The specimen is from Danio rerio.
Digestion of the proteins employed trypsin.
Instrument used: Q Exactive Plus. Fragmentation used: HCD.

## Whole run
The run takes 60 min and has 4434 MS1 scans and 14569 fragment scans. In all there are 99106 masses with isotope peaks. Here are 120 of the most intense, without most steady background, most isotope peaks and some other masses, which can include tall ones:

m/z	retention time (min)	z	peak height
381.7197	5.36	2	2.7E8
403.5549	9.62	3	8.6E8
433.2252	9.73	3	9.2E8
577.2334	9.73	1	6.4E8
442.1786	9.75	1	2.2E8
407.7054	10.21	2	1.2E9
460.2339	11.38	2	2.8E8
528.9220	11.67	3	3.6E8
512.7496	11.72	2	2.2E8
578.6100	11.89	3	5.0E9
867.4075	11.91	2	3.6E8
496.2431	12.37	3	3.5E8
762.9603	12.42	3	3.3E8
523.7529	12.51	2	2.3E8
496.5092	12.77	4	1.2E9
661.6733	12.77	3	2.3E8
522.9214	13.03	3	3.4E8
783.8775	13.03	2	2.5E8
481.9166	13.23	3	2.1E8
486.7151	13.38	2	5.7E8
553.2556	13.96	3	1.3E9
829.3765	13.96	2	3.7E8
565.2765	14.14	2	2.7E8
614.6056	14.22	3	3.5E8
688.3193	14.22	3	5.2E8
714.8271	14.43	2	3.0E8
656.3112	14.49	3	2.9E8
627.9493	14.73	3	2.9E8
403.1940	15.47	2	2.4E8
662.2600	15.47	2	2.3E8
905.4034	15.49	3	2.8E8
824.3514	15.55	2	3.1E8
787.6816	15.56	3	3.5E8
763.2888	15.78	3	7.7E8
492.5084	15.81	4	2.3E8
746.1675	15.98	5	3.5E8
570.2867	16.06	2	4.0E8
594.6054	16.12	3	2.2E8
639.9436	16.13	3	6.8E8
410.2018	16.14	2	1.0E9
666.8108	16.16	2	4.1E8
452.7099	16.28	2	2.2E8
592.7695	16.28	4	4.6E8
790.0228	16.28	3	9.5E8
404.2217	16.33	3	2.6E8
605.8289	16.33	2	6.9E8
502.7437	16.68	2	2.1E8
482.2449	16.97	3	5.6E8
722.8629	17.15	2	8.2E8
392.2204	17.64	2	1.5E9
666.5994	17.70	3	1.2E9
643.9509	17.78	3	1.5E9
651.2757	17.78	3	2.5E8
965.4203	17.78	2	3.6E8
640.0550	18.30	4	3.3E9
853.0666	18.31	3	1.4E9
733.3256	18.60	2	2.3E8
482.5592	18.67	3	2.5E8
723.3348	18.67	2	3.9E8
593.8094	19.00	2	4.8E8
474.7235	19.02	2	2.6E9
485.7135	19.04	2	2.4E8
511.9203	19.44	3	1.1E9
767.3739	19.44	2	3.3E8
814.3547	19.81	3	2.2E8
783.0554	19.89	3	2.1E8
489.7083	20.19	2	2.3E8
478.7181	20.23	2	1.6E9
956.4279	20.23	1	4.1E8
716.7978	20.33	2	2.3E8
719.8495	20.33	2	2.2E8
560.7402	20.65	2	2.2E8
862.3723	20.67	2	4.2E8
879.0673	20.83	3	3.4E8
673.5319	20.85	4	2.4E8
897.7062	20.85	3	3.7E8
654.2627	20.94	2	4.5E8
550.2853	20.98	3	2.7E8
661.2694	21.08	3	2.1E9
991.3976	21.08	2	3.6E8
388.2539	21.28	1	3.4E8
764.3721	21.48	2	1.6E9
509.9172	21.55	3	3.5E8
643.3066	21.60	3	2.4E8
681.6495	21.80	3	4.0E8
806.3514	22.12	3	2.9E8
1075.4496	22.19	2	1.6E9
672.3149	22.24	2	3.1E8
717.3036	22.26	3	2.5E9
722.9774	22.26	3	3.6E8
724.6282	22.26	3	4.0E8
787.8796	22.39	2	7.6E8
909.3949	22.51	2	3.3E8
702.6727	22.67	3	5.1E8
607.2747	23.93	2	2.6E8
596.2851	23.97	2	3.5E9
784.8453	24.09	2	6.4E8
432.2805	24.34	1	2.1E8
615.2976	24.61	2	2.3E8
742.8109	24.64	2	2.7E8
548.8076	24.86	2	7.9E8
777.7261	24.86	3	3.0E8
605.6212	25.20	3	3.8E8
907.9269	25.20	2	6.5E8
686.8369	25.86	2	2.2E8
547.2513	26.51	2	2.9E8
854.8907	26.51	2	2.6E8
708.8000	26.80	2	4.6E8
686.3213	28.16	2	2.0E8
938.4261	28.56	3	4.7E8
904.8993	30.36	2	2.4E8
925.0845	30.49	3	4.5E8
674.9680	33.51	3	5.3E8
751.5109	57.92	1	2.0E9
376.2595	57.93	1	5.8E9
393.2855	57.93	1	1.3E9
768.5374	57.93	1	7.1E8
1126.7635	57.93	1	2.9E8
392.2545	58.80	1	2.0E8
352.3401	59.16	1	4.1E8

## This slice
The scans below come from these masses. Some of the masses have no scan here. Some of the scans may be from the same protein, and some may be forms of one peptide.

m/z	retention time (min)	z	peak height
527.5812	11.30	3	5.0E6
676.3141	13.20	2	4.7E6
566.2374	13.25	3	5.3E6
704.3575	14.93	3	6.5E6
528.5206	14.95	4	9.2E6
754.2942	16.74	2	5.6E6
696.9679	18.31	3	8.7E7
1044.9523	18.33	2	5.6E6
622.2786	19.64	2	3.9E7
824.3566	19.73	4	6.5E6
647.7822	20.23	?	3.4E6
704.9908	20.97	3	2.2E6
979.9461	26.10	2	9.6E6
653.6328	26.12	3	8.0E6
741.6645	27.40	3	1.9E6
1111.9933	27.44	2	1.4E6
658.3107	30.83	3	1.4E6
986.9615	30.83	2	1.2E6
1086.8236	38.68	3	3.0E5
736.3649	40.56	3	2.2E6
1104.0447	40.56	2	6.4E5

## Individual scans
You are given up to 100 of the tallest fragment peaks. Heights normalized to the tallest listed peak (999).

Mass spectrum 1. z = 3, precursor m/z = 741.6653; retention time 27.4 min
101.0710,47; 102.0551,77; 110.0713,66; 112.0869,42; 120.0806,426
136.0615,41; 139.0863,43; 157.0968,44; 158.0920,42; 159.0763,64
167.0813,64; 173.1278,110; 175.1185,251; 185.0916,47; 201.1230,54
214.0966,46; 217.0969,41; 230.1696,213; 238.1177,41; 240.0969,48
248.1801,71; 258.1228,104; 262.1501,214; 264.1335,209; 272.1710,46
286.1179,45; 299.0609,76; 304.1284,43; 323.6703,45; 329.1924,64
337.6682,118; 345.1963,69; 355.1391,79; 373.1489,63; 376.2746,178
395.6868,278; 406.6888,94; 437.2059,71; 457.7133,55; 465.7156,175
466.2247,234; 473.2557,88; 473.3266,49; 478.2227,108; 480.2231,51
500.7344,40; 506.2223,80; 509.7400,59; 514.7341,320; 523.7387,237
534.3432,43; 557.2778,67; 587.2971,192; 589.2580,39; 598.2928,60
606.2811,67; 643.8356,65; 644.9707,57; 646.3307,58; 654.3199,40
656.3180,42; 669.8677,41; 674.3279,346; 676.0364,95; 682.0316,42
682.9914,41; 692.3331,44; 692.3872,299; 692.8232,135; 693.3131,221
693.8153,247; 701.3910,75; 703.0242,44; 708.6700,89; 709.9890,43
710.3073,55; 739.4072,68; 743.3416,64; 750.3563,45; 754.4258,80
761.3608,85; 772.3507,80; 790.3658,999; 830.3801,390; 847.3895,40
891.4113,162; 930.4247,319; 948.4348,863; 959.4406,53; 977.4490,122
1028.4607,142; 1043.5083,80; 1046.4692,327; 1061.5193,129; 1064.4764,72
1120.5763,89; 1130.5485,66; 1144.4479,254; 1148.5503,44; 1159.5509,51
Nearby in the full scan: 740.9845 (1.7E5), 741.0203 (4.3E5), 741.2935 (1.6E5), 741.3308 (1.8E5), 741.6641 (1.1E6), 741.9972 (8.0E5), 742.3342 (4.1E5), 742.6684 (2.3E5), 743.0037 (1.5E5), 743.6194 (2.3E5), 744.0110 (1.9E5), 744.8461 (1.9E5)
Top hit: (+229.16)-DQNSSS(+79.97)FSIGTPSQSESR (85%) or (+229.16)-DQNSS(+79.97)SFSIGTPSQSESR (5%)
From: Calmodulin-regulated spectrin-associated protein 3 isoform X1 (camsap3, A0A8M9Q5K1)
What each peak is, assuming the first:
y7: 790.3658
y9: 948.4348
immonium F: 120.0806
b6-H3PO4: 830.3801
b4: 674.3279
y9-H2O: 930.4247
y7²⁺: 395.6868
b8-H2O: 1144.4479
y1: 175.1185
y6: 693.3131
y2: 262.1501
tag ion: 230.1696
b3: 587.2971
y9-H2O²⁺: 465.7156
y8: 891.4113
y10: 1061.5193
b7-H3PO4: 977.4490
internal SI-CO: 173.1278
y4: 478.2227
b2: 473.2557
b5: 761.3608
y7-H2O: 772.3507
y10-H2O: 1043.5083
immonium E: 102.0551
b8-H3PO4: 1064.4764
y8-H2O²⁺: 437.2059
b1: 345.1963
y5: 606.2811
y11-H2O: 1130.5485
internal GT: 159.0763
internal PS-H2O: 167.0813
a4: 646.3307
internal SI: 201.1230
immonium Q: 101.0710
internal PS: 185.0916
internal PS-CO: 157.0968
y11: 1148.5503
y1-NH3: 158.0920
b4-H2O: 656.3180
immonium R-NH3: 112.0869
y5-NH3: 589.2580

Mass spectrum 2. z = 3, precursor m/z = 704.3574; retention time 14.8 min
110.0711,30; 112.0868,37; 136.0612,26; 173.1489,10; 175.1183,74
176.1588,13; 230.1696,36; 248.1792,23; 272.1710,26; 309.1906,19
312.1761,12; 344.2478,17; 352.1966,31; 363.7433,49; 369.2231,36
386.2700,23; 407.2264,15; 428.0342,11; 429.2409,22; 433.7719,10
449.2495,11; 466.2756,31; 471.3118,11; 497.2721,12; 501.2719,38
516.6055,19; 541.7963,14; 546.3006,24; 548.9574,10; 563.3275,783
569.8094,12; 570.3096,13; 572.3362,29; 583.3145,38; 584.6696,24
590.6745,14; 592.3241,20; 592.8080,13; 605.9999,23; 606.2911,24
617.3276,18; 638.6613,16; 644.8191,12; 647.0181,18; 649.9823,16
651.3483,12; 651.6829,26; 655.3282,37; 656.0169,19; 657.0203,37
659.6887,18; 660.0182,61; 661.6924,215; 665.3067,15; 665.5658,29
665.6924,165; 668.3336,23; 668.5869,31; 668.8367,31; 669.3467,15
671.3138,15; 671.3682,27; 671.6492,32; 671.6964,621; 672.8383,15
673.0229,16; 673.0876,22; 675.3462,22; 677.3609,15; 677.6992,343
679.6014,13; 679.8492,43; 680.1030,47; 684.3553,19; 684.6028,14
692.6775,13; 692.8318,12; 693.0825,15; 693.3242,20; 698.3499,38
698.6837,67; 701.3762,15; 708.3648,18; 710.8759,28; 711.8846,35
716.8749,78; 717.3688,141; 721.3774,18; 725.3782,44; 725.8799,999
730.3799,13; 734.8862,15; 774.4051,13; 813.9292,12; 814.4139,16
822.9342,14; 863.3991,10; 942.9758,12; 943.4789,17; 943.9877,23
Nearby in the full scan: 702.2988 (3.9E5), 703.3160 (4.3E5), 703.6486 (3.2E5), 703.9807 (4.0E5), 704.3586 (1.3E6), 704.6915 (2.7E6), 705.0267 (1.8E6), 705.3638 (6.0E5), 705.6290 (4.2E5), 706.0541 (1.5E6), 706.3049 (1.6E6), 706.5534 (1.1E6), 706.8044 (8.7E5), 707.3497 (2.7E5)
Top hit: (+229.16)-RGEERPQTPST(+79.97)PPPPR (85%) or (+229.16)-RGEERPQTPS(+79.97)TPPPPR (10%) or (+229.16)-RGEERPQT(+79.97)PSTPPPPR (5%)
From: Calmodulin-regulated spectrin-associated protein 3 isoform X1 (camsap3, A0A8M9Q5K1)
What each peak is, assuming the first:
b11-H3PO4²⁺: 725.8799
y5: 563.3275
precursor-H3PO4³⁺: 671.6964
y1: 175.1183
precursor-NH3³⁺: 698.6837
precursor-H2O³⁺: 698.3499
b8-H2O²⁺: 583.3145
immonium R-NH3: 112.0868
y3: 369.2231
tag ion: 230.1696
y3-NH3: 352.1966
y4: 466.2756
b3: 572.3362
y2: 272.1710
y5-NH3: 546.3006
b1: 386.2700
b5²⁺: 429.2409
b8²⁺: 592.3241
y13-H3PO4²⁺: 721.3774
y15-H3PO4²⁺: 814.4139
b4: 701.3762
b13-H3PO4²⁺: 822.9342
b7²⁺: 541.7963
b12-H3PO4²⁺: 774.4051
y4-NH3: 449.2495
y15²⁺: 863.3991

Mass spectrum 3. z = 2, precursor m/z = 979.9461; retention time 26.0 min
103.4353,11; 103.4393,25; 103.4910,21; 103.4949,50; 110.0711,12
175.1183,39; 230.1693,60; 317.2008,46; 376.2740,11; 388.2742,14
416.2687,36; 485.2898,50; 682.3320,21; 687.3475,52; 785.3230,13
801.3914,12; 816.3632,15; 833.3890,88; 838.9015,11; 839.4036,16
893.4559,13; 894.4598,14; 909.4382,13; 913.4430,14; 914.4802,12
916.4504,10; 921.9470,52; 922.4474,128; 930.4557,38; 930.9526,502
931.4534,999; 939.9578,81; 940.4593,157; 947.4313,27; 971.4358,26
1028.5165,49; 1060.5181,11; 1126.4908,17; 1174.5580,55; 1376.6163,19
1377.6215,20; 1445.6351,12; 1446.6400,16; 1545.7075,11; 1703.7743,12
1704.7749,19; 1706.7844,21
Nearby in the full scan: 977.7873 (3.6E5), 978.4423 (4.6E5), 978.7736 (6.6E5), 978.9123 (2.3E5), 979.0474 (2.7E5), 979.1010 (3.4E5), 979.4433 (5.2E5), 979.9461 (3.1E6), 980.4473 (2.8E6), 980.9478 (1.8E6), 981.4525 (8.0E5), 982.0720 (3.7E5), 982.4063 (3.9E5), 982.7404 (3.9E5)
Top hit: (+229.16)-SVS(+79.97)SDNLNPGGQSMTR (98%)
From: Calmodulin-regulated spectrin-associated protein 3 isoform X1 (camsap3, A0A8M9Q5K1)
What each peak is:
precursor-H3PO4²⁺ iso1: 931.4534
precursor-H3PO4²⁺: 930.9526
y8: 833.3890
tag ion: 230.1693
y11: 1174.5580
b5-H3PO4: 687.3475
b3-H3PO4: 485.2898
b8-H3PO4: 1028.5165
b1: 317.2008
y1: 175.1183
b2: 416.2687
y9: 947.4313
precursor-NH3²⁺: 971.4358
y13 iso1: 1377.6215
y13: 1376.6163
b8: 1126.4908
y14-H3PO4 iso1: 1446.6400
y8-NH3: 816.3632
a2: 388.2742
b5: 785.3230
b7-H3PO4: 914.4802
b6-H3PO4: 801.3914
y14-H3PO4: 1445.6351
y10: 1060.5181

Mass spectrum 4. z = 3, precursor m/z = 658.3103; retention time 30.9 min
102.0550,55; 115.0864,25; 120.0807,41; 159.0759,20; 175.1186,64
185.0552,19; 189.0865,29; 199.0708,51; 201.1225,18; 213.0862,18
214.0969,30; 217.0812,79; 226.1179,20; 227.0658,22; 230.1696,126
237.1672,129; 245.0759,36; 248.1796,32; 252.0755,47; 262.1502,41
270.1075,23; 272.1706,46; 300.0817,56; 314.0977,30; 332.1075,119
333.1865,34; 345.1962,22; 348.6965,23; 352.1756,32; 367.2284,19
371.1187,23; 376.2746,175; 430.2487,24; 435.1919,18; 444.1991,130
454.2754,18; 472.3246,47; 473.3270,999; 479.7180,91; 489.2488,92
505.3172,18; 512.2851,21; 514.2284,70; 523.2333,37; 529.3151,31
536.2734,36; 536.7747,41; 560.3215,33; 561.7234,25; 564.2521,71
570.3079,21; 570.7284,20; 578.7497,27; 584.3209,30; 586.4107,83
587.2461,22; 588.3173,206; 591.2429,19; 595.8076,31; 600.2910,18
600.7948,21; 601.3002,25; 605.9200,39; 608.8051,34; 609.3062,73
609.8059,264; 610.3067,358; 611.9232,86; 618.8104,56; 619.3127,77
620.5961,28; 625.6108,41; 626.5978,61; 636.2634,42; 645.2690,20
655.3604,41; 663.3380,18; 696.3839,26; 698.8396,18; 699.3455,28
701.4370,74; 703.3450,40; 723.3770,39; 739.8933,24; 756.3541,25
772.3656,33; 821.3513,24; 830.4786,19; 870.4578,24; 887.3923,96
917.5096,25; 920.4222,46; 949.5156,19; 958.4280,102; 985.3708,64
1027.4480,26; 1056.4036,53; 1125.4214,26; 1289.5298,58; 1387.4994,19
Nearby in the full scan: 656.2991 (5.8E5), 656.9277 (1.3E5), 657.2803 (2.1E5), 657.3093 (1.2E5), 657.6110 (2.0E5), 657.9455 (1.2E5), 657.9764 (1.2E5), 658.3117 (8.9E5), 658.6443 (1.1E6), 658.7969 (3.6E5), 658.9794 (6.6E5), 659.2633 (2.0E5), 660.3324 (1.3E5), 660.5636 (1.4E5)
Top hit: (+229.16)-DGSVDS(+79.97)DASEDLPK(+229.16) (99%)
From: Calmodulin-regulated spectrin-associated protein 3 isoform X1 (camsap3, A0A8M9Q5K1)
What each peak is:
y2: 473.3270
b4: 588.3173
y1: 376.2746
y2²⁺: 237.1672
tag ion: 230.1696
internal SED: 332.1075
b8-H3PO4: 958.4280
b7-H3PO4: 887.3923
b3: 489.2488
y3: 586.4107
y4: 701.4370
b7: 985.3708
b11-H3PO4: 1289.5298
immonium E: 102.0550
b8: 1056.4036
b5: 703.3450
a4: 560.3215
b6-H3PO4: 772.3656
internal SED-H2O: 314.0977
b9-H2O: 1125.4214
y6: 917.5096
b1: 345.1962
b4-H2O: 570.3079
b11: 1387.4994
y5: 830.4786

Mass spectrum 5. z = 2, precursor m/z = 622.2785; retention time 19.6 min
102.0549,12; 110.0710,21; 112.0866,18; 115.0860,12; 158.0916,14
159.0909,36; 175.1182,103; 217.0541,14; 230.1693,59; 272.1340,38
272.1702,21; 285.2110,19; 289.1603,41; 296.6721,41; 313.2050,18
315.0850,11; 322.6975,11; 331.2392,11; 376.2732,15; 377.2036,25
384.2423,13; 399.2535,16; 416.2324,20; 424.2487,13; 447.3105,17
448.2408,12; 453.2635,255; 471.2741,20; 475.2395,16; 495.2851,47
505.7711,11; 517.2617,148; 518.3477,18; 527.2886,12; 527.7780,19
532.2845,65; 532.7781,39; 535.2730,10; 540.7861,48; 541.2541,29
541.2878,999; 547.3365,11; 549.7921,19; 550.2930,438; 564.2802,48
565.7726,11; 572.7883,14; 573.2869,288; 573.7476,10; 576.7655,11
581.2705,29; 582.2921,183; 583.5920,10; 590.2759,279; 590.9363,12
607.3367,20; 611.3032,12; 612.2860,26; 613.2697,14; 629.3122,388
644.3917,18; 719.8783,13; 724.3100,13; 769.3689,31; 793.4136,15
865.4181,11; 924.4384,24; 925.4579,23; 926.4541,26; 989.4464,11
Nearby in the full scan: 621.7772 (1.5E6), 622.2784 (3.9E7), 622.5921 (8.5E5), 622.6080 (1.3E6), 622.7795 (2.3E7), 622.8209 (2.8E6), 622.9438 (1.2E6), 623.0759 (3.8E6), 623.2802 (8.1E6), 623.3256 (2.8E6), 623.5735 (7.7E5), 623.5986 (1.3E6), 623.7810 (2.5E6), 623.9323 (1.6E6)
Top hit: (+229.16)-M(+15.99)AS(+79.97)PGWNR (99%)
From: Uncharacterized protein isoform X1 (wu:fb93h01, A0A8M2B9X5)
What each peak is:
y5: 629.3122
precursor-H3PO4²⁺: 573.2869
precursor-CH4SO²⁺: 590.2759
b3-H3PO4: 517.2617
y1: 175.1182
tag ion: 230.1693
y2: 289.1603
y2-NH3: 272.1340
immonium W: 159.0909
y7-H3PO4: 769.3689
y5-NH3: 612.2860
b1: 377.2036
immonium R-NH3: 112.0866
y3: 475.2395
precursor-H2O²⁺: 613.2697
y1-NH3: 158.0916
b2-CH4SO: 384.2423
b2: 448.2408

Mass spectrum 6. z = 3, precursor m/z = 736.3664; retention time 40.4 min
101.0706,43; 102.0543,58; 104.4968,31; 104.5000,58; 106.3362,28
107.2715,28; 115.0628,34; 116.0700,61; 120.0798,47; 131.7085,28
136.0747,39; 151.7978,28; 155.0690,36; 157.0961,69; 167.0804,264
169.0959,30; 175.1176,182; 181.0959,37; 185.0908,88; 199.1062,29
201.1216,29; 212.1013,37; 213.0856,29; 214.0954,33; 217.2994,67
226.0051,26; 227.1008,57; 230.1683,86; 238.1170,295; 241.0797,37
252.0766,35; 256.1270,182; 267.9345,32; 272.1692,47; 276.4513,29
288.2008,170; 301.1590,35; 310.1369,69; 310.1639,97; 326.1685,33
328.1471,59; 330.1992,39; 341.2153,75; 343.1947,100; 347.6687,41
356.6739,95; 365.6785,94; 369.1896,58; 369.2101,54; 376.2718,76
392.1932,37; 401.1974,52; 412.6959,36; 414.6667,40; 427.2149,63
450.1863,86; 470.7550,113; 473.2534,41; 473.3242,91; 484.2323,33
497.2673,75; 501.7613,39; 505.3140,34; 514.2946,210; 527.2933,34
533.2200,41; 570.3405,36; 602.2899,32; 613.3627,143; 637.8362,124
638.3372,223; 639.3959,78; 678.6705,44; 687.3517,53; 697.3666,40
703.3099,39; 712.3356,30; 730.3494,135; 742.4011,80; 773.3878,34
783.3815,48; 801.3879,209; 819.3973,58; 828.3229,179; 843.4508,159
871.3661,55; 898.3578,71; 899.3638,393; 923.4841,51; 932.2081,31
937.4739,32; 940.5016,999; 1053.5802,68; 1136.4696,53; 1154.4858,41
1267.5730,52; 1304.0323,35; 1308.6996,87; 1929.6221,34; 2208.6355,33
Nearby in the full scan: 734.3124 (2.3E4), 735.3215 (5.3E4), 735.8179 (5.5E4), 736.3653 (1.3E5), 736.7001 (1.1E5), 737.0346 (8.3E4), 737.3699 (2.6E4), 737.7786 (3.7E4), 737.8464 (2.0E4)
Top hit: (+229.16)-SSS(+79.97)EQAPSALPTEVPEIR (50%) or (+229.16)-SS(+79.97)SEQAPSALPTEVPEIR (30%) or (+229.16)-S(+79.97)SSEQAPSALPTEVPEIR (15%)
From: Transcription factor HIVEP2a isoform X1 (hivep2a, A0AC58I3W1)
What each peak is, assuming the first:
y8: 940.5016
b6: 899.3638
internal APS-H2O: 238.1170
internal PS-H2O: 167.0804
y4: 514.2946
b6-H3PO4: 801.3879
y1: 175.1176
internal APS: 256.1270
b5: 828.3229
y2: 288.2008
y7: 843.4508
y5: 613.3627
precursor-H2O³⁺: 730.3494
y8²⁺: 470.7550
internal PS: 185.0908
y12: 1308.6996
tag ion: 230.1683
y6: 742.4011
y4-NH3: 497.2673
internal PS-CO: 157.0961
internal PTE-H2O: 310.1369
y9: 1053.5802
internal PTEV: 427.2149
internal PTE: 328.1471
immonium E: 102.0543
internal PE: 227.1008
a6: 871.3661
internal PSAL: 369.2101
b9-H2O: 1136.4696
b10: 1267.5730
y8-NH3: 923.4841
immonium Q: 101.0706
b3-H3PO4: 473.2534
b9: 1154.4858
internal PT-H2O: 181.0959
y9²⁺: 527.2933
internal EVP: 326.1685
b4-H3PO4: 602.2899
internal AP: 169.0959
internal PT: 199.1062

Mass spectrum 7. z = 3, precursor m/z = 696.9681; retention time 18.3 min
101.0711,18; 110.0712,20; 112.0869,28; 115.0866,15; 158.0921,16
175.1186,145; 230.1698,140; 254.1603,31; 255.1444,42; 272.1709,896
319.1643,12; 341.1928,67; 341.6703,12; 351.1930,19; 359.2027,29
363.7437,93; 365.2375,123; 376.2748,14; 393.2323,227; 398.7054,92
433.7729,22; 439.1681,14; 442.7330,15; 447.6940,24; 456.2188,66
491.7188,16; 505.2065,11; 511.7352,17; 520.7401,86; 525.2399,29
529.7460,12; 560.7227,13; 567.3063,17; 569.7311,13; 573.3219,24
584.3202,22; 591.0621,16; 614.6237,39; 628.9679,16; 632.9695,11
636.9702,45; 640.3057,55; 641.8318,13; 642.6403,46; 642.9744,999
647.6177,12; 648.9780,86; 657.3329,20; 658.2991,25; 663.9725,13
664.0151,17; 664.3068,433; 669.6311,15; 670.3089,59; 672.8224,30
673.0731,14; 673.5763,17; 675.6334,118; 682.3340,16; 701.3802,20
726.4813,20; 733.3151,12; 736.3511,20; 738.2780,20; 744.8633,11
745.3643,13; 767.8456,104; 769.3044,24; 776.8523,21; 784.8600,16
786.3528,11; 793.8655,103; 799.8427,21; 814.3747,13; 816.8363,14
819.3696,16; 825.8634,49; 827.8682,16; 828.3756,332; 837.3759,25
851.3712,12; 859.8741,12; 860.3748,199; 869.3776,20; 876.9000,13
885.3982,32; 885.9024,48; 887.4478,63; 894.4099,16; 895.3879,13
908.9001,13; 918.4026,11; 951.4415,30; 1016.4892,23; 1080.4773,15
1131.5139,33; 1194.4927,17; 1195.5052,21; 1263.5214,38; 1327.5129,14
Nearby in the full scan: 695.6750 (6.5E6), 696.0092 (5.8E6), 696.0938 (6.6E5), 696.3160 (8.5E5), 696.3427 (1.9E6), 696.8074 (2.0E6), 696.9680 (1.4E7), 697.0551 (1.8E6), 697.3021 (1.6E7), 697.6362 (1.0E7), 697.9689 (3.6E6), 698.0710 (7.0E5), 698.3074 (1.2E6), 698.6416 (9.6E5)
Top hit: (+229.16)-YPM(+15.99)QADEDRPSDS(+79.97)PR (99%)
From: Uncharacterized protein isoform X1 (wu:fb93h01, A0A8M2B9X5)
What each peak is:
y2: 272.1709
precursor-H3PO4³⁺: 664.3068
b1: 393.2323
b13-H3PO4²⁺: 860.3748
y1: 175.1186
tag ion: 230.1698
a1: 365.2375
precursor-CH4SO³⁺: 675.6334
y7-H3PO4²⁺: 398.7054
y9-H3PO4²⁺: 520.7401
y3-H3PO4: 341.1928
y4-H3PO4: 456.2188
b6-CH4SO: 887.4478
y6-H3PO4: 640.3057
b12²⁺: 825.8634
y2-NH3: 255.1444
b8-CH4SO: 1131.5139
y2-H2O: 254.1603
b6: 951.4415
immonium R-NH3: 112.0869
y7²⁺: 447.6940
b3-CH4SO: 573.3219
b7-CH4SO: 1016.4892
b8: 1195.5052
y14-H3PO4²⁺: 799.8427
y6: 738.2780
b4-CH4SO: 701.3802
immonium Q: 101.0711
y1-NH3: 158.0921
b7: 1080.4773
y3: 439.1681
b14-H3PO4²⁺: 908.9001
y9-H2O²⁺: 560.7227
y9²⁺: 569.7311
y8²⁺: 505.2065

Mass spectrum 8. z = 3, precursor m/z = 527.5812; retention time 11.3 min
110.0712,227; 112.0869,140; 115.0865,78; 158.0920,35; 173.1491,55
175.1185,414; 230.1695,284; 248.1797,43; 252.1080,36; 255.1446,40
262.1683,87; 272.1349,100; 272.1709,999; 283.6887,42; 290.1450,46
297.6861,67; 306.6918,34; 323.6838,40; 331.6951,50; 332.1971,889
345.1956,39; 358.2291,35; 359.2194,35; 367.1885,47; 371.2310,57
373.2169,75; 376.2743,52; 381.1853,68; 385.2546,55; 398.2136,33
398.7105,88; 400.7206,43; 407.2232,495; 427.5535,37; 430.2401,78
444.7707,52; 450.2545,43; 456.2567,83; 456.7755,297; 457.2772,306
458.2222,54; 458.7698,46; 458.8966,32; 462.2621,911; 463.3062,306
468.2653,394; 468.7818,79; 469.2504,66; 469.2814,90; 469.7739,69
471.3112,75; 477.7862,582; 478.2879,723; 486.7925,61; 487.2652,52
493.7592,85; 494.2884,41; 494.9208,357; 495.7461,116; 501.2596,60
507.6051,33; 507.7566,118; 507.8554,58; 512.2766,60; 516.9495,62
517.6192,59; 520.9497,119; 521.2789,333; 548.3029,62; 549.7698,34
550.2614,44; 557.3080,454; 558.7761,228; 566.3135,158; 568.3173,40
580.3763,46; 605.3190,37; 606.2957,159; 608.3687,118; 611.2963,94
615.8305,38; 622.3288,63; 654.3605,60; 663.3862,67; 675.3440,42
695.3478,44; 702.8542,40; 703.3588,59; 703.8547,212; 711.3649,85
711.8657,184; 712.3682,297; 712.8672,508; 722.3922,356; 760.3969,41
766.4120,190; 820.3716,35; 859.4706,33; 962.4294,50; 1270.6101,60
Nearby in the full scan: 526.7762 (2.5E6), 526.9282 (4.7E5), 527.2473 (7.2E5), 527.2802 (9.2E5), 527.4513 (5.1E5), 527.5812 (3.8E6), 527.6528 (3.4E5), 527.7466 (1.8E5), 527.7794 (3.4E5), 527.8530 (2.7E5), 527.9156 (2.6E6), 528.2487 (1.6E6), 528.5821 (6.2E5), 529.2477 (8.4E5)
Top hit: (+229.16)-HRAS(+79.97)PGVAGS(+79.97)PR (99%)
From: Nuclear receptor coactivator 2 (ncoa2, Q98TW1)
What each peak is:
y2: 272.1709
b4-H3PO4²⁺: 332.1971
y1: 175.1185
precursor-H3PO4³⁺: 494.9208
y8-H3PO4: 722.3922
tag ion: 230.1695
immonium H: 110.0712
b10-H3PO4²⁺: 606.2957
immonium R-NH3: 112.0869
b7²⁺: 507.7566
b2²⁺: 262.1683
b4²⁺: 381.1853
b4-H3PO4: 663.3862
b3²⁺: 297.6861
y5-H3PO4: 469.2504
b6²⁺: 458.2222
b7-H3PO4²⁺: 458.7698
b8-H3PO4²⁺: 494.2884
y2-NH3: 255.1446
y6-H3PO4: 568.3173
y1-NH3: 158.0920
y8: 820.3716
y4-H3PO4: 398.2136

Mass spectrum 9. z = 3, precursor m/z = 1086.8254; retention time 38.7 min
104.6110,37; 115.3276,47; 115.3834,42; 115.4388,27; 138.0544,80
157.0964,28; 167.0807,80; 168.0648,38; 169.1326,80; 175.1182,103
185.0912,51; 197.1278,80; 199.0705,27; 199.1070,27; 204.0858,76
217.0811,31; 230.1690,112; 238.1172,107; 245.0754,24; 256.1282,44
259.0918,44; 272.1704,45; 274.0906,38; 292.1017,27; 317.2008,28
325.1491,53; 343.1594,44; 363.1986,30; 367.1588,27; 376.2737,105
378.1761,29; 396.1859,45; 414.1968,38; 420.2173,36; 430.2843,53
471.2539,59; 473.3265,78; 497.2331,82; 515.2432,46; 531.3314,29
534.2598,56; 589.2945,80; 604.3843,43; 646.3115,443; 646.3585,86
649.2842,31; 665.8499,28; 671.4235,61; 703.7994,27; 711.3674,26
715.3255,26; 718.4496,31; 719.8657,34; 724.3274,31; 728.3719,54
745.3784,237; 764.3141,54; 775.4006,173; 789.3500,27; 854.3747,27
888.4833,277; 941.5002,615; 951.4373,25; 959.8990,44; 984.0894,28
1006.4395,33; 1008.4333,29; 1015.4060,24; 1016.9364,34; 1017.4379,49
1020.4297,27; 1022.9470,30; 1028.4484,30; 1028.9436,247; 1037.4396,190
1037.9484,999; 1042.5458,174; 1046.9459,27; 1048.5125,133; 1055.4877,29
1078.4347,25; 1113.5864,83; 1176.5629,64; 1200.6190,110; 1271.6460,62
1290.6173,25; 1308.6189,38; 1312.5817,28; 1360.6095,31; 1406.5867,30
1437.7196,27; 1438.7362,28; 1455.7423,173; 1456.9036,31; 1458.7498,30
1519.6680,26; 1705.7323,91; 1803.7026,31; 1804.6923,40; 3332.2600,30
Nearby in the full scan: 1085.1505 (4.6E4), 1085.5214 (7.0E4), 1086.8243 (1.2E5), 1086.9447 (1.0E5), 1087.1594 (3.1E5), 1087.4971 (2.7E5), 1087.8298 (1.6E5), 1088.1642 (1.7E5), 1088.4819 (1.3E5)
Top hit: (+229.16)-SITDEIC(+57.02)QS(+79.97)DSEEPSASATPVVGPETSR (55%) or (+229.16)-SITDEIC(+57.02)QSDS(+79.97)EEPSASATPVVGPETSR (45%)
From: BTB/POZ domain-containing protein KCTD12.1 (kctd12.1, Q804Q4)
What each peak is, assuming the first:
y9: 941.5002
y6: 646.3115
b6: 888.4833
y7: 745.3784
y10: 1042.5458
b5: 775.4006
y15: 1455.7423
b7: 1048.5125
tag ion: 230.1690
y12: 1200.6190
internal PSA-H2O: 238.1172
y1: 175.1182
b13-H3PO4: 1705.7323
b4: 646.3585
y11: 1113.5864
internal PV-CO: 169.1326
internal PS-H2O: 167.0807
internal PV: 197.1278
y5: 589.2945
b8: 1176.5629
y13: 1271.6460
y9²⁺: 471.2539
y15²⁺: 728.3719
b2: 430.2843
internal PS: 185.0912
internal PSASAT: 515.2432
internal PSAS: 343.1594
internal EE: 259.0918
internal PSA: 256.1282
b13 iso1: 1804.6923
internal PSASA: 414.1968
y15-NH3²⁺: 719.8657
b10-H3PO4: 1360.6095
b13: 1803.7026
internal TD: 217.0811
y3: 363.1986
b3: 531.3314
b1: 317.2008
internal VG: 157.0964
y15-H2O: 1437.7196
internal TP: 199.1070
internal TD-H2O: 199.0705
internal DE: 245.0754

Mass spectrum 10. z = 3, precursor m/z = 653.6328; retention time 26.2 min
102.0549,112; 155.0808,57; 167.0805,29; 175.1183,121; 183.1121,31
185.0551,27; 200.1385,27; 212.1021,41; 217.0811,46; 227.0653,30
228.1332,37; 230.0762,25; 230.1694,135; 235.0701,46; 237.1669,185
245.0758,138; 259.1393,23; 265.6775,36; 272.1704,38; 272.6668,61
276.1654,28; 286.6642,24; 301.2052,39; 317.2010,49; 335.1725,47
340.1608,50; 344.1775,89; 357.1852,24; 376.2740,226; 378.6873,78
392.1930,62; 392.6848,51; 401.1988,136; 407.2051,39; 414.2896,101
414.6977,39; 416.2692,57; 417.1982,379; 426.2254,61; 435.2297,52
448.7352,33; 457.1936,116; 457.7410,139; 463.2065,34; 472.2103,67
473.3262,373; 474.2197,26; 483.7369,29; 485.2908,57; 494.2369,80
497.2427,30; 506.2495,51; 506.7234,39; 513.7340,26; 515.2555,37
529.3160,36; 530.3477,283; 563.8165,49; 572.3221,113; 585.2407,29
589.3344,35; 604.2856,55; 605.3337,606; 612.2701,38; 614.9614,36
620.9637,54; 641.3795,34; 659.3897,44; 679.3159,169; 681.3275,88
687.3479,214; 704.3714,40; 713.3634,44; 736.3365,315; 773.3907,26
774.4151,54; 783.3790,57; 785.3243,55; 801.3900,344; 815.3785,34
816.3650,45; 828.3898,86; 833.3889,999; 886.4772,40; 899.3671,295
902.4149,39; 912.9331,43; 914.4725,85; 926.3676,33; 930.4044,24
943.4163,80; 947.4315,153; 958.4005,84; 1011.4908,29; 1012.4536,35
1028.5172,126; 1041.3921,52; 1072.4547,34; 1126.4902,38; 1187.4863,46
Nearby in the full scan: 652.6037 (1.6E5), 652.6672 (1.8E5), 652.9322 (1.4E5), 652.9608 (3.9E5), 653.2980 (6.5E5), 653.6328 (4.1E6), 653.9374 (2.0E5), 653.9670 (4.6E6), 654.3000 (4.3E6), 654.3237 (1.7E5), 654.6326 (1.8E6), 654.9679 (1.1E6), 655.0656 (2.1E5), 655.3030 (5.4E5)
The same neutral mass as scan 3, in a different charge state and at about the same time. Recurring here: that scan's b1, b2, b5, b8, y1, y8 and y9.
Top hit: (+229.16)-SVS(+79.97)SDNLNPGGQSMTR (75%) or (+229.16)-SVSS(+79.97)DNLNPGGQSMTR (25%)
From: Calmodulin-regulated spectrin-associated protein 3 isoform X1 (camsap3, A0A8M9Q5K1)
What each peak is, assuming the first:
y8: 833.3889
y8²⁺: 417.1982
b6-H3PO4: 801.3900
y7: 736.3365
b6: 899.3671
b5-H3PO4: 687.3479
y6: 679.3159
y9: 947.4315
tag ion: 230.1694
b8-H3PO4: 1028.5172
y1: 175.1183
b4-H3PO4: 572.3221
b7-H3PO4: 914.4725
y4: 494.2369
b3-H3PO4: 485.2908
b2: 416.2692
internal PG: 155.0808
b5: 785.3243
y5-H2O: 604.2856
y6²⁺: 340.1608
b1: 317.2010
y8-NH3: 816.3650
internal NP: 212.1021
y3: 407.2051
b8: 1126.4902
internal NL: 228.1332
b7: 1012.4536
y8-H2O: 815.3785
y2: 276.1654
internal NL-CO: 200.1385
y9²⁺: 474.2197
internal DN: 230.0762
y9-NH3: 930.4044
y2-NH3: 259.1393

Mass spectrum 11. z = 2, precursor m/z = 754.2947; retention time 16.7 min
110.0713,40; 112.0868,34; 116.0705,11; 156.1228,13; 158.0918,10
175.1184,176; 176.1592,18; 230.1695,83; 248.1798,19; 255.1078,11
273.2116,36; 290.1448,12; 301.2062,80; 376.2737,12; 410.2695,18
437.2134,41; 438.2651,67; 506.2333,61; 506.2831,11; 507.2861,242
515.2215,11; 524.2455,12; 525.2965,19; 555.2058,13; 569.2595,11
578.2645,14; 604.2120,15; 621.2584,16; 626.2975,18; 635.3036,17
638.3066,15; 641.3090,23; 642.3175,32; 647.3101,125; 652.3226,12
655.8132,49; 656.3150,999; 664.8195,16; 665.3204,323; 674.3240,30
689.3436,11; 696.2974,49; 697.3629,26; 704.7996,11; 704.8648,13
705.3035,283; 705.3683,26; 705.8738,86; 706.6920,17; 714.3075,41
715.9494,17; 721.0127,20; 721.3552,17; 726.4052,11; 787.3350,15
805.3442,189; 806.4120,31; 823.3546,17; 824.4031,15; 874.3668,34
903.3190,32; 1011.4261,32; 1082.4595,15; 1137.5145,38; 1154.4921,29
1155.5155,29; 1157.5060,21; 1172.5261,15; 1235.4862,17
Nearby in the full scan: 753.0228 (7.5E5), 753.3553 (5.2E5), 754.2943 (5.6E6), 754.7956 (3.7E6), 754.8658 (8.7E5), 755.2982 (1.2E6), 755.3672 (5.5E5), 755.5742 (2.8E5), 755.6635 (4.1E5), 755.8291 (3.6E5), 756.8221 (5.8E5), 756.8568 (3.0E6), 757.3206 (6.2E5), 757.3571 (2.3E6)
Top hit: (+229.16)-AHS(+79.97)PSDS(+79.97)FDR (95%)
From: Transcription factor HIVEP2a isoform X1 (hivep2a, A0AC58I3W1)
What each peak is:
precursor-H3PO4²⁺: 705.3035
b3-H3PO4: 507.2861
y7-H3PO4: 805.3442
y1: 175.1184
tag ion: 230.1695
b1: 301.2062
b2: 438.2651
y4-H3PO4: 506.2333
y3: 437.2134
immonium H: 110.0713
a1: 273.2116
immonium R-NH3: 112.0868
y7: 903.3190
a2: 410.2695
b9-H3PO4: 1235.4862
y5-H3PO4: 621.2584
y4: 604.2120
y9-H3PO4²⁺: 555.2058
y2: 290.1448
y1-NH3: 158.0918

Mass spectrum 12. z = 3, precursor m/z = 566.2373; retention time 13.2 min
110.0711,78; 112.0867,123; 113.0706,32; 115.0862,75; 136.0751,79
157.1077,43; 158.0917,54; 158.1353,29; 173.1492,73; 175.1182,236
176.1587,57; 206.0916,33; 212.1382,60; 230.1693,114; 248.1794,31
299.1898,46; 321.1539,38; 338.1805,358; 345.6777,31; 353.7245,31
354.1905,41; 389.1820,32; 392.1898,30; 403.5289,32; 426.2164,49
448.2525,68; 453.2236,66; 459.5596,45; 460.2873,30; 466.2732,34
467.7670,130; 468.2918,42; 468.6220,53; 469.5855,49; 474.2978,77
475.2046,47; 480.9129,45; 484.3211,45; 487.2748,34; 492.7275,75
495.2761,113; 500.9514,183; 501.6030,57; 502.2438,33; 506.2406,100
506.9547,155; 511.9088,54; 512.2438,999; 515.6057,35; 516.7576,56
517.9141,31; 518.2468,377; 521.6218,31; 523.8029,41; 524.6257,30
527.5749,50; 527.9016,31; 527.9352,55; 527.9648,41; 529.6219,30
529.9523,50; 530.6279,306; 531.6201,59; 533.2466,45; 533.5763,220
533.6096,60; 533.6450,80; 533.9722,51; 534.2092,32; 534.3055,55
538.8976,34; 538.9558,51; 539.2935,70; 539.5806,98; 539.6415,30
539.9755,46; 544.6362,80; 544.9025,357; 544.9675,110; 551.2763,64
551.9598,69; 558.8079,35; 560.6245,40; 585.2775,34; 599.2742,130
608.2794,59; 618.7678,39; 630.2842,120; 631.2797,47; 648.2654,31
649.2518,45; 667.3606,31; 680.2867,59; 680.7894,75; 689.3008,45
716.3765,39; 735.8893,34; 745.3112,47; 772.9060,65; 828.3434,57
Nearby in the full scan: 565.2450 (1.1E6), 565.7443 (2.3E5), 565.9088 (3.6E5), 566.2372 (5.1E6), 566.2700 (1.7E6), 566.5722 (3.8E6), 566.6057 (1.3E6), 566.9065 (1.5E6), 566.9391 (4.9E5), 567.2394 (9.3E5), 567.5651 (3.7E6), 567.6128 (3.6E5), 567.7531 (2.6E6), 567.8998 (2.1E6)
Top hit: (+229.16)-S(+79.97)HDRM(+15.99)DYEYR (99%)
From: Uncharacterized protein isoform X1 (wu:fb93h01, A0A8M2B9X5)
What each peak is:
y2: 338.1805
precursor-CH4SO³⁺: 544.9025
y1: 175.1182
precursor-H3PO4³⁺: 533.5763
immonium R-NH3: 112.0867
y4: 630.2842
tag ion: 230.1693
immonium Y: 136.0751
immonium H: 110.0711
b3-H3PO4: 551.2763
y6-CH4SO: 828.3434
y1-NH3: 158.0917
y5: 745.3112
b8-H3PO4²⁺: 631.2797
b3: 649.2518
y1-H2O: 157.1077
b4-H3PO4²⁺: 354.1905
y2-NH3: 321.1539
b6²⁺: 534.2092

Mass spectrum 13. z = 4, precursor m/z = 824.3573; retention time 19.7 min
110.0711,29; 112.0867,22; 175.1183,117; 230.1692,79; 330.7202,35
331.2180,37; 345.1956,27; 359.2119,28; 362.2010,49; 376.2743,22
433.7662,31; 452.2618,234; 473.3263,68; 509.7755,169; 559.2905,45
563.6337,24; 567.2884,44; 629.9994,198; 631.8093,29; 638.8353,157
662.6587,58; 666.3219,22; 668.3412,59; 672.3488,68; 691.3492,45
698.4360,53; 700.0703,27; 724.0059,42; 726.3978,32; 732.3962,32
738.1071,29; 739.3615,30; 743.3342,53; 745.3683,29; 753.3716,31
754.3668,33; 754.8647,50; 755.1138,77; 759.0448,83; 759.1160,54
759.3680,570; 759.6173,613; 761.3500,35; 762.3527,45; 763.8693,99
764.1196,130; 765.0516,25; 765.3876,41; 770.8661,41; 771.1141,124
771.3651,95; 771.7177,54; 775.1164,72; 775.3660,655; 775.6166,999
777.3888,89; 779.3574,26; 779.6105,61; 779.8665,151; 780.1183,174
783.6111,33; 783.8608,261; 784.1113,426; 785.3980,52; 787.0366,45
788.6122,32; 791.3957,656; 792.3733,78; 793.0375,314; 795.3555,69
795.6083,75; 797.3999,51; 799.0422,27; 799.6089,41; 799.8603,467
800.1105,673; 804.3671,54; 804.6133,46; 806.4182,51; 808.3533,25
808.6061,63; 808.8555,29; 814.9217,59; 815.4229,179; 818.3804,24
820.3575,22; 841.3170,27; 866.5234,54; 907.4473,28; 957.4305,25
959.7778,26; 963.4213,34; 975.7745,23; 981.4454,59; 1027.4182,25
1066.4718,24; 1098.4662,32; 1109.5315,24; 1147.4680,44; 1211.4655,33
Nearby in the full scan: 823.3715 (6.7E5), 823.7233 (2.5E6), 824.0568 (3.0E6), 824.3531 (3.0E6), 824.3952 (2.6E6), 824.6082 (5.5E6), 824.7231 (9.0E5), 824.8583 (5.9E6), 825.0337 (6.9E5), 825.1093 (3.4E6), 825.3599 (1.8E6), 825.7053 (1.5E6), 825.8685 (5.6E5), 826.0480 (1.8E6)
Top hit: (+229.16)-EM(+15.99)ENYDS(+79.97)DAQK(+229.16)S(+79.97)EDDNEQK(+229.16)R (75%) or another sequence or form (25%)
From: 3'-5' exoribonuclease HELZ2 (helz2b, A0A8N7URF7), if the peptide is right
What each peak is:
precursor-H3PO4⁴⁺ iso1: 800.1105
precursor-H3PO4⁴⁺: 799.8603
y5²⁺: 452.2618
y6²⁺: 509.7755
y1: 175.1183
tag ion: 230.1692
precursor-CH4SO⁴⁺ iso1: 808.6061
y12³⁺: 662.6587
y7²⁺: 567.2884
b15-H3PO4²⁺: 1147.4680
a1: 331.2180
y3²⁺: 330.7202
b6-CH4SO: 963.4213
b8-H3PO4: 1211.4655
y8²⁺: 631.8093
precursor-CH4SO⁴⁺ iso2: 808.8555
b1: 359.2119
precursor-CH4SO⁴⁺: 808.3533
b6: 1027.4182
y9-H3PO4²⁺: 666.3219
immonium R-NH3: 112.0867

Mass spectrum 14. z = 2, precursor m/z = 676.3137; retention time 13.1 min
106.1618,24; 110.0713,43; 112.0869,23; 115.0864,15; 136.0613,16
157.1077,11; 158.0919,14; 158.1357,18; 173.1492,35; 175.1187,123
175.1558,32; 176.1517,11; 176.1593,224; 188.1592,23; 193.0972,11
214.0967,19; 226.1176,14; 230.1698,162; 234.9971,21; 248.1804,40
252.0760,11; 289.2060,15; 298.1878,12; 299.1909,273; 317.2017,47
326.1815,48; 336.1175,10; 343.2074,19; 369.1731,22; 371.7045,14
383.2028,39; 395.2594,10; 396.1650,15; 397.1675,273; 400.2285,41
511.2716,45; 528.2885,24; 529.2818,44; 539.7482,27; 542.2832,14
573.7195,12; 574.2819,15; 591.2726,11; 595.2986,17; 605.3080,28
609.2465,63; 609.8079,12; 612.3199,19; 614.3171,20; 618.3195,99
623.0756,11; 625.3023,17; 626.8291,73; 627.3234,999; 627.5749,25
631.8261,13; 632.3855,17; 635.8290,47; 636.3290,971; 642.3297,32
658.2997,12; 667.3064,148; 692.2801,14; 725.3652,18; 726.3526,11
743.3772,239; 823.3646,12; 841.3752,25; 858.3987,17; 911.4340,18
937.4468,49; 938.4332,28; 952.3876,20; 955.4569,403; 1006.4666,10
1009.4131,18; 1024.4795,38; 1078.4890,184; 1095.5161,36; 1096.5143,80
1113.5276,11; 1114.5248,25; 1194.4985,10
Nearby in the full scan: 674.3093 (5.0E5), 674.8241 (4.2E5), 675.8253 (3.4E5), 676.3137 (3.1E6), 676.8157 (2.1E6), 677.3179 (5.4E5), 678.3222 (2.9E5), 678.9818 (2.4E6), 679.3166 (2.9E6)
Top hit: (+229.16)-S(+79.97)PDTNQGPAR (99%)
From: ATPase MORC2 (morc2, Q68EG7)
What each peak is:
precursor-H3PO4²⁺: 627.3234
y9: 955.4569
b1: 397.1675
y7: 743.3772
tag ion: 230.1698
precursor-H2O²⁺: 667.3064
y1: 175.1187
b3: 609.2465
y9-H2O: 937.4468
y3-NH3: 326.1815
b3-H3PO4: 511.2716
y4: 400.2285
y4-NH3: 383.2028
y6: 642.3297
y9-NH3: 938.4332
y8-NH3: 841.3752
y5: 528.2885
immonium R-NH3: 112.0869
a1: 369.1731
b6: 952.3876
b4-H3PO4: 612.3199
y3: 343.2074
y7-H2O: 725.3652
b7-H3PO4: 911.4340
b7: 1009.4131
y6-NH3: 625.3023
y8: 858.3987
y1-NH3: 158.0919
b4-H2O: 692.2801
internal GPA: 226.1176
b5-H3PO4: 726.3526
y1-H2O: 157.1077

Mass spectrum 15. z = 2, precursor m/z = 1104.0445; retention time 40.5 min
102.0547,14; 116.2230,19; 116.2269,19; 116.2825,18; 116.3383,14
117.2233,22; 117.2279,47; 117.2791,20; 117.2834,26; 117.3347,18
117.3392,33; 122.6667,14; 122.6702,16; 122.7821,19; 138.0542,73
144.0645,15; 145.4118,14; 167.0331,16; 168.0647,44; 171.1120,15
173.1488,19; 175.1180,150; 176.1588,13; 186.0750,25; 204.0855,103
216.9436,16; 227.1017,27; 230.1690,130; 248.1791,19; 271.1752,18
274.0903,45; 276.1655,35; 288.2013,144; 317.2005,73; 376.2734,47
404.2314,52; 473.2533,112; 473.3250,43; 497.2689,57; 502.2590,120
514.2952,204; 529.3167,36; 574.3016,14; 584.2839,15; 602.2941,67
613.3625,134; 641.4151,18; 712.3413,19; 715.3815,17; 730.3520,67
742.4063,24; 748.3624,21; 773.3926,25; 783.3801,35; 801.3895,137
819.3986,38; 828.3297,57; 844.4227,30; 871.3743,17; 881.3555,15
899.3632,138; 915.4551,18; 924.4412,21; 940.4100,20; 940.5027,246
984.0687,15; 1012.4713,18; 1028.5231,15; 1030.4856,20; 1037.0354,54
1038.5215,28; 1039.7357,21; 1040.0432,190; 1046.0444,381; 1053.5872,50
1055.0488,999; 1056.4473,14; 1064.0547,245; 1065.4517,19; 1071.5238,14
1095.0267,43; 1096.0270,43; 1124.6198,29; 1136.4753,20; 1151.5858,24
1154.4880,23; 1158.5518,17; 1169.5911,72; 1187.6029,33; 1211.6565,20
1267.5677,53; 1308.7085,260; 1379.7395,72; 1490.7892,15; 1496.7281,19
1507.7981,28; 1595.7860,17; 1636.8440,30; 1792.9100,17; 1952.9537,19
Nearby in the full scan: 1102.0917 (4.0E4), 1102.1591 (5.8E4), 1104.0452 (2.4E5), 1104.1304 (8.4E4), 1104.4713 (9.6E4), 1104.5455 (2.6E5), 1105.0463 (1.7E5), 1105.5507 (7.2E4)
Top hit: (+229.16)-SSS(+79.97)EQAPSALPTEVPEIR (98%)
From: Transcription factor HIVEP2a isoform X1 (hivep2a, A0AC58I3W1)
What each peak is:
precursor-H3PO4²⁺: 1055.0488
y12: 1308.7085
y8: 940.5027
y4: 514.2952
y1: 175.1180
y2: 288.2013
b6: 899.3632
b6-H3PO4: 801.3895
y5: 613.3625
tag ion: 230.1690
b3-H3PO4: 473.2533
b1: 317.2005
b10-H3PO4: 1169.5911
y13: 1379.7395
b4-H3PO4: 602.2941
b5-H3PO4: 730.3520
y4-NH3: 497.2689
b5: 828.3297
b10: 1267.5677
b2: 404.2314
y9: 1053.5872
precursor-H2O²⁺: 1095.0267
y15: 1636.8440
y10: 1124.6198
y14: 1507.7981
internal PE: 227.1017
y6: 742.4063
b9: 1154.4880
y11: 1211.6565
b9-H2O: 1136.4753
b13-H3PO4: 1496.7281
y2-NH3: 271.1752
a6: 871.3743
y17-H3PO4: 1792.9100
b6-H2O: 881.3555
immonium E: 102.0547

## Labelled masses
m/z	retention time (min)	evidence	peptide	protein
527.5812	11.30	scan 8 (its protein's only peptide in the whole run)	(+229.16)-HRAS(+79.97)PGVAGS(+79.97)PR	ncoa2 (rests on one peptide)
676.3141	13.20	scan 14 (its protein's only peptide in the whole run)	(+229.16)-S(+79.97)PDTNQGPAR	morc2 (rests on one peptide)
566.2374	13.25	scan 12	(+229.16)-S(+79.97)HDRM(+15.99)DYEYR	wu:fb93h01
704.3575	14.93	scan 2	(+229.16)-RGEERPQTPST(+79.97)PPPPR (site uncertain)	camsap3
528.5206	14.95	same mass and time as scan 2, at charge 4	(+229.16)-RGEERPQTPST(+79.97)PPPPR (site uncertain)	camsap3
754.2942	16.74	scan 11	(+229.16)-AHS(+79.97)PSDS(+79.97)FDR	hivep2a
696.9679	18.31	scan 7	(+229.16)-YPM(+15.99)QADEDRPSDS(+79.97)PR	wu:fb93h01
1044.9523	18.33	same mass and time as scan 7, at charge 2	(+229.16)-YPM(+15.99)QADEDRPSDS(+79.97)PR	wu:fb93h01
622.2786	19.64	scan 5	(+229.16)-M(+15.99)AS(+79.97)PGWNR	wu:fb93h01
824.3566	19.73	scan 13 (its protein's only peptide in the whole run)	(+229.16)-EM(+15.99)ENYDS(+79.97)DAQK(+229.16)S(+79.97)EDDNEQK(+229.16)R (uncertain)	helz2b, if the peptide is right (rests on one peptide)
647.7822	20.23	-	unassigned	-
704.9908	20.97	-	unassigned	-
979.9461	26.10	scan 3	(+229.16)-SVS(+79.97)SDNLNPGGQSMTR	camsap3
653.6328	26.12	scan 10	(+229.16)-SVS(+79.97)SDNLNPGGQSMTR (site uncertain)	camsap3
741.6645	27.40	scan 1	(+229.16)-DQNSSS(+79.97)FSIGTPSQSESR (site uncertain)	camsap3
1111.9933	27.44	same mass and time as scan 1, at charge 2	(+229.16)-DQNSSS(+79.97)FSIGTPSQSESR (site uncertain)	camsap3
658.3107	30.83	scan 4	(+229.16)-DGSVDS(+79.97)DASEDLPK(+229.16)	camsap3
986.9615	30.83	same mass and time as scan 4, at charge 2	(+229.16)-DGSVDS(+79.97)DASEDLPK(+229.16)	camsap3
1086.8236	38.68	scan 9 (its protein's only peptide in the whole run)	(+229.16)-SITDEIC(+57.02)QS(+79.97)DSEEPSASATPVVGPETSR (site uncertain)	kctd12.1 (rests on one peptide)
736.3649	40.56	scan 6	(+229.16)-SSS(+79.97)EQAPSALPTEVPEIR (site uncertain)	hivep2a
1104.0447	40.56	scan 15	(+229.16)-SSS(+79.97)EQAPSALPTEVPEIR	hivep2a

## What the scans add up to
- Scans 1, 2, 3, 4 and 10: 4 peptides of Calmodulin-regulated spectrin-associated protein 3 isoform X1 (camsap3, A0A8M9Q5K1). These scans cover residues 434-449, 588-601, 953-970 and 1138-1153 of its 1431 residues.
- Scans 5, 7 and 12: 3 peptides of Uncharacterized protein isoform X1 (wu:fb93h01, A0A8M2B9X5). These scans cover residues 88-102, 125-132 and 162-171 of its 675 residues.
- Scans 6, 11 and 15: 2 peptides of Transcription factor HIVEP2a isoform X1 (hivep2a, A0AC58I3W1). These scans cover residues 683-692 and 949-966 of its 2323 residues.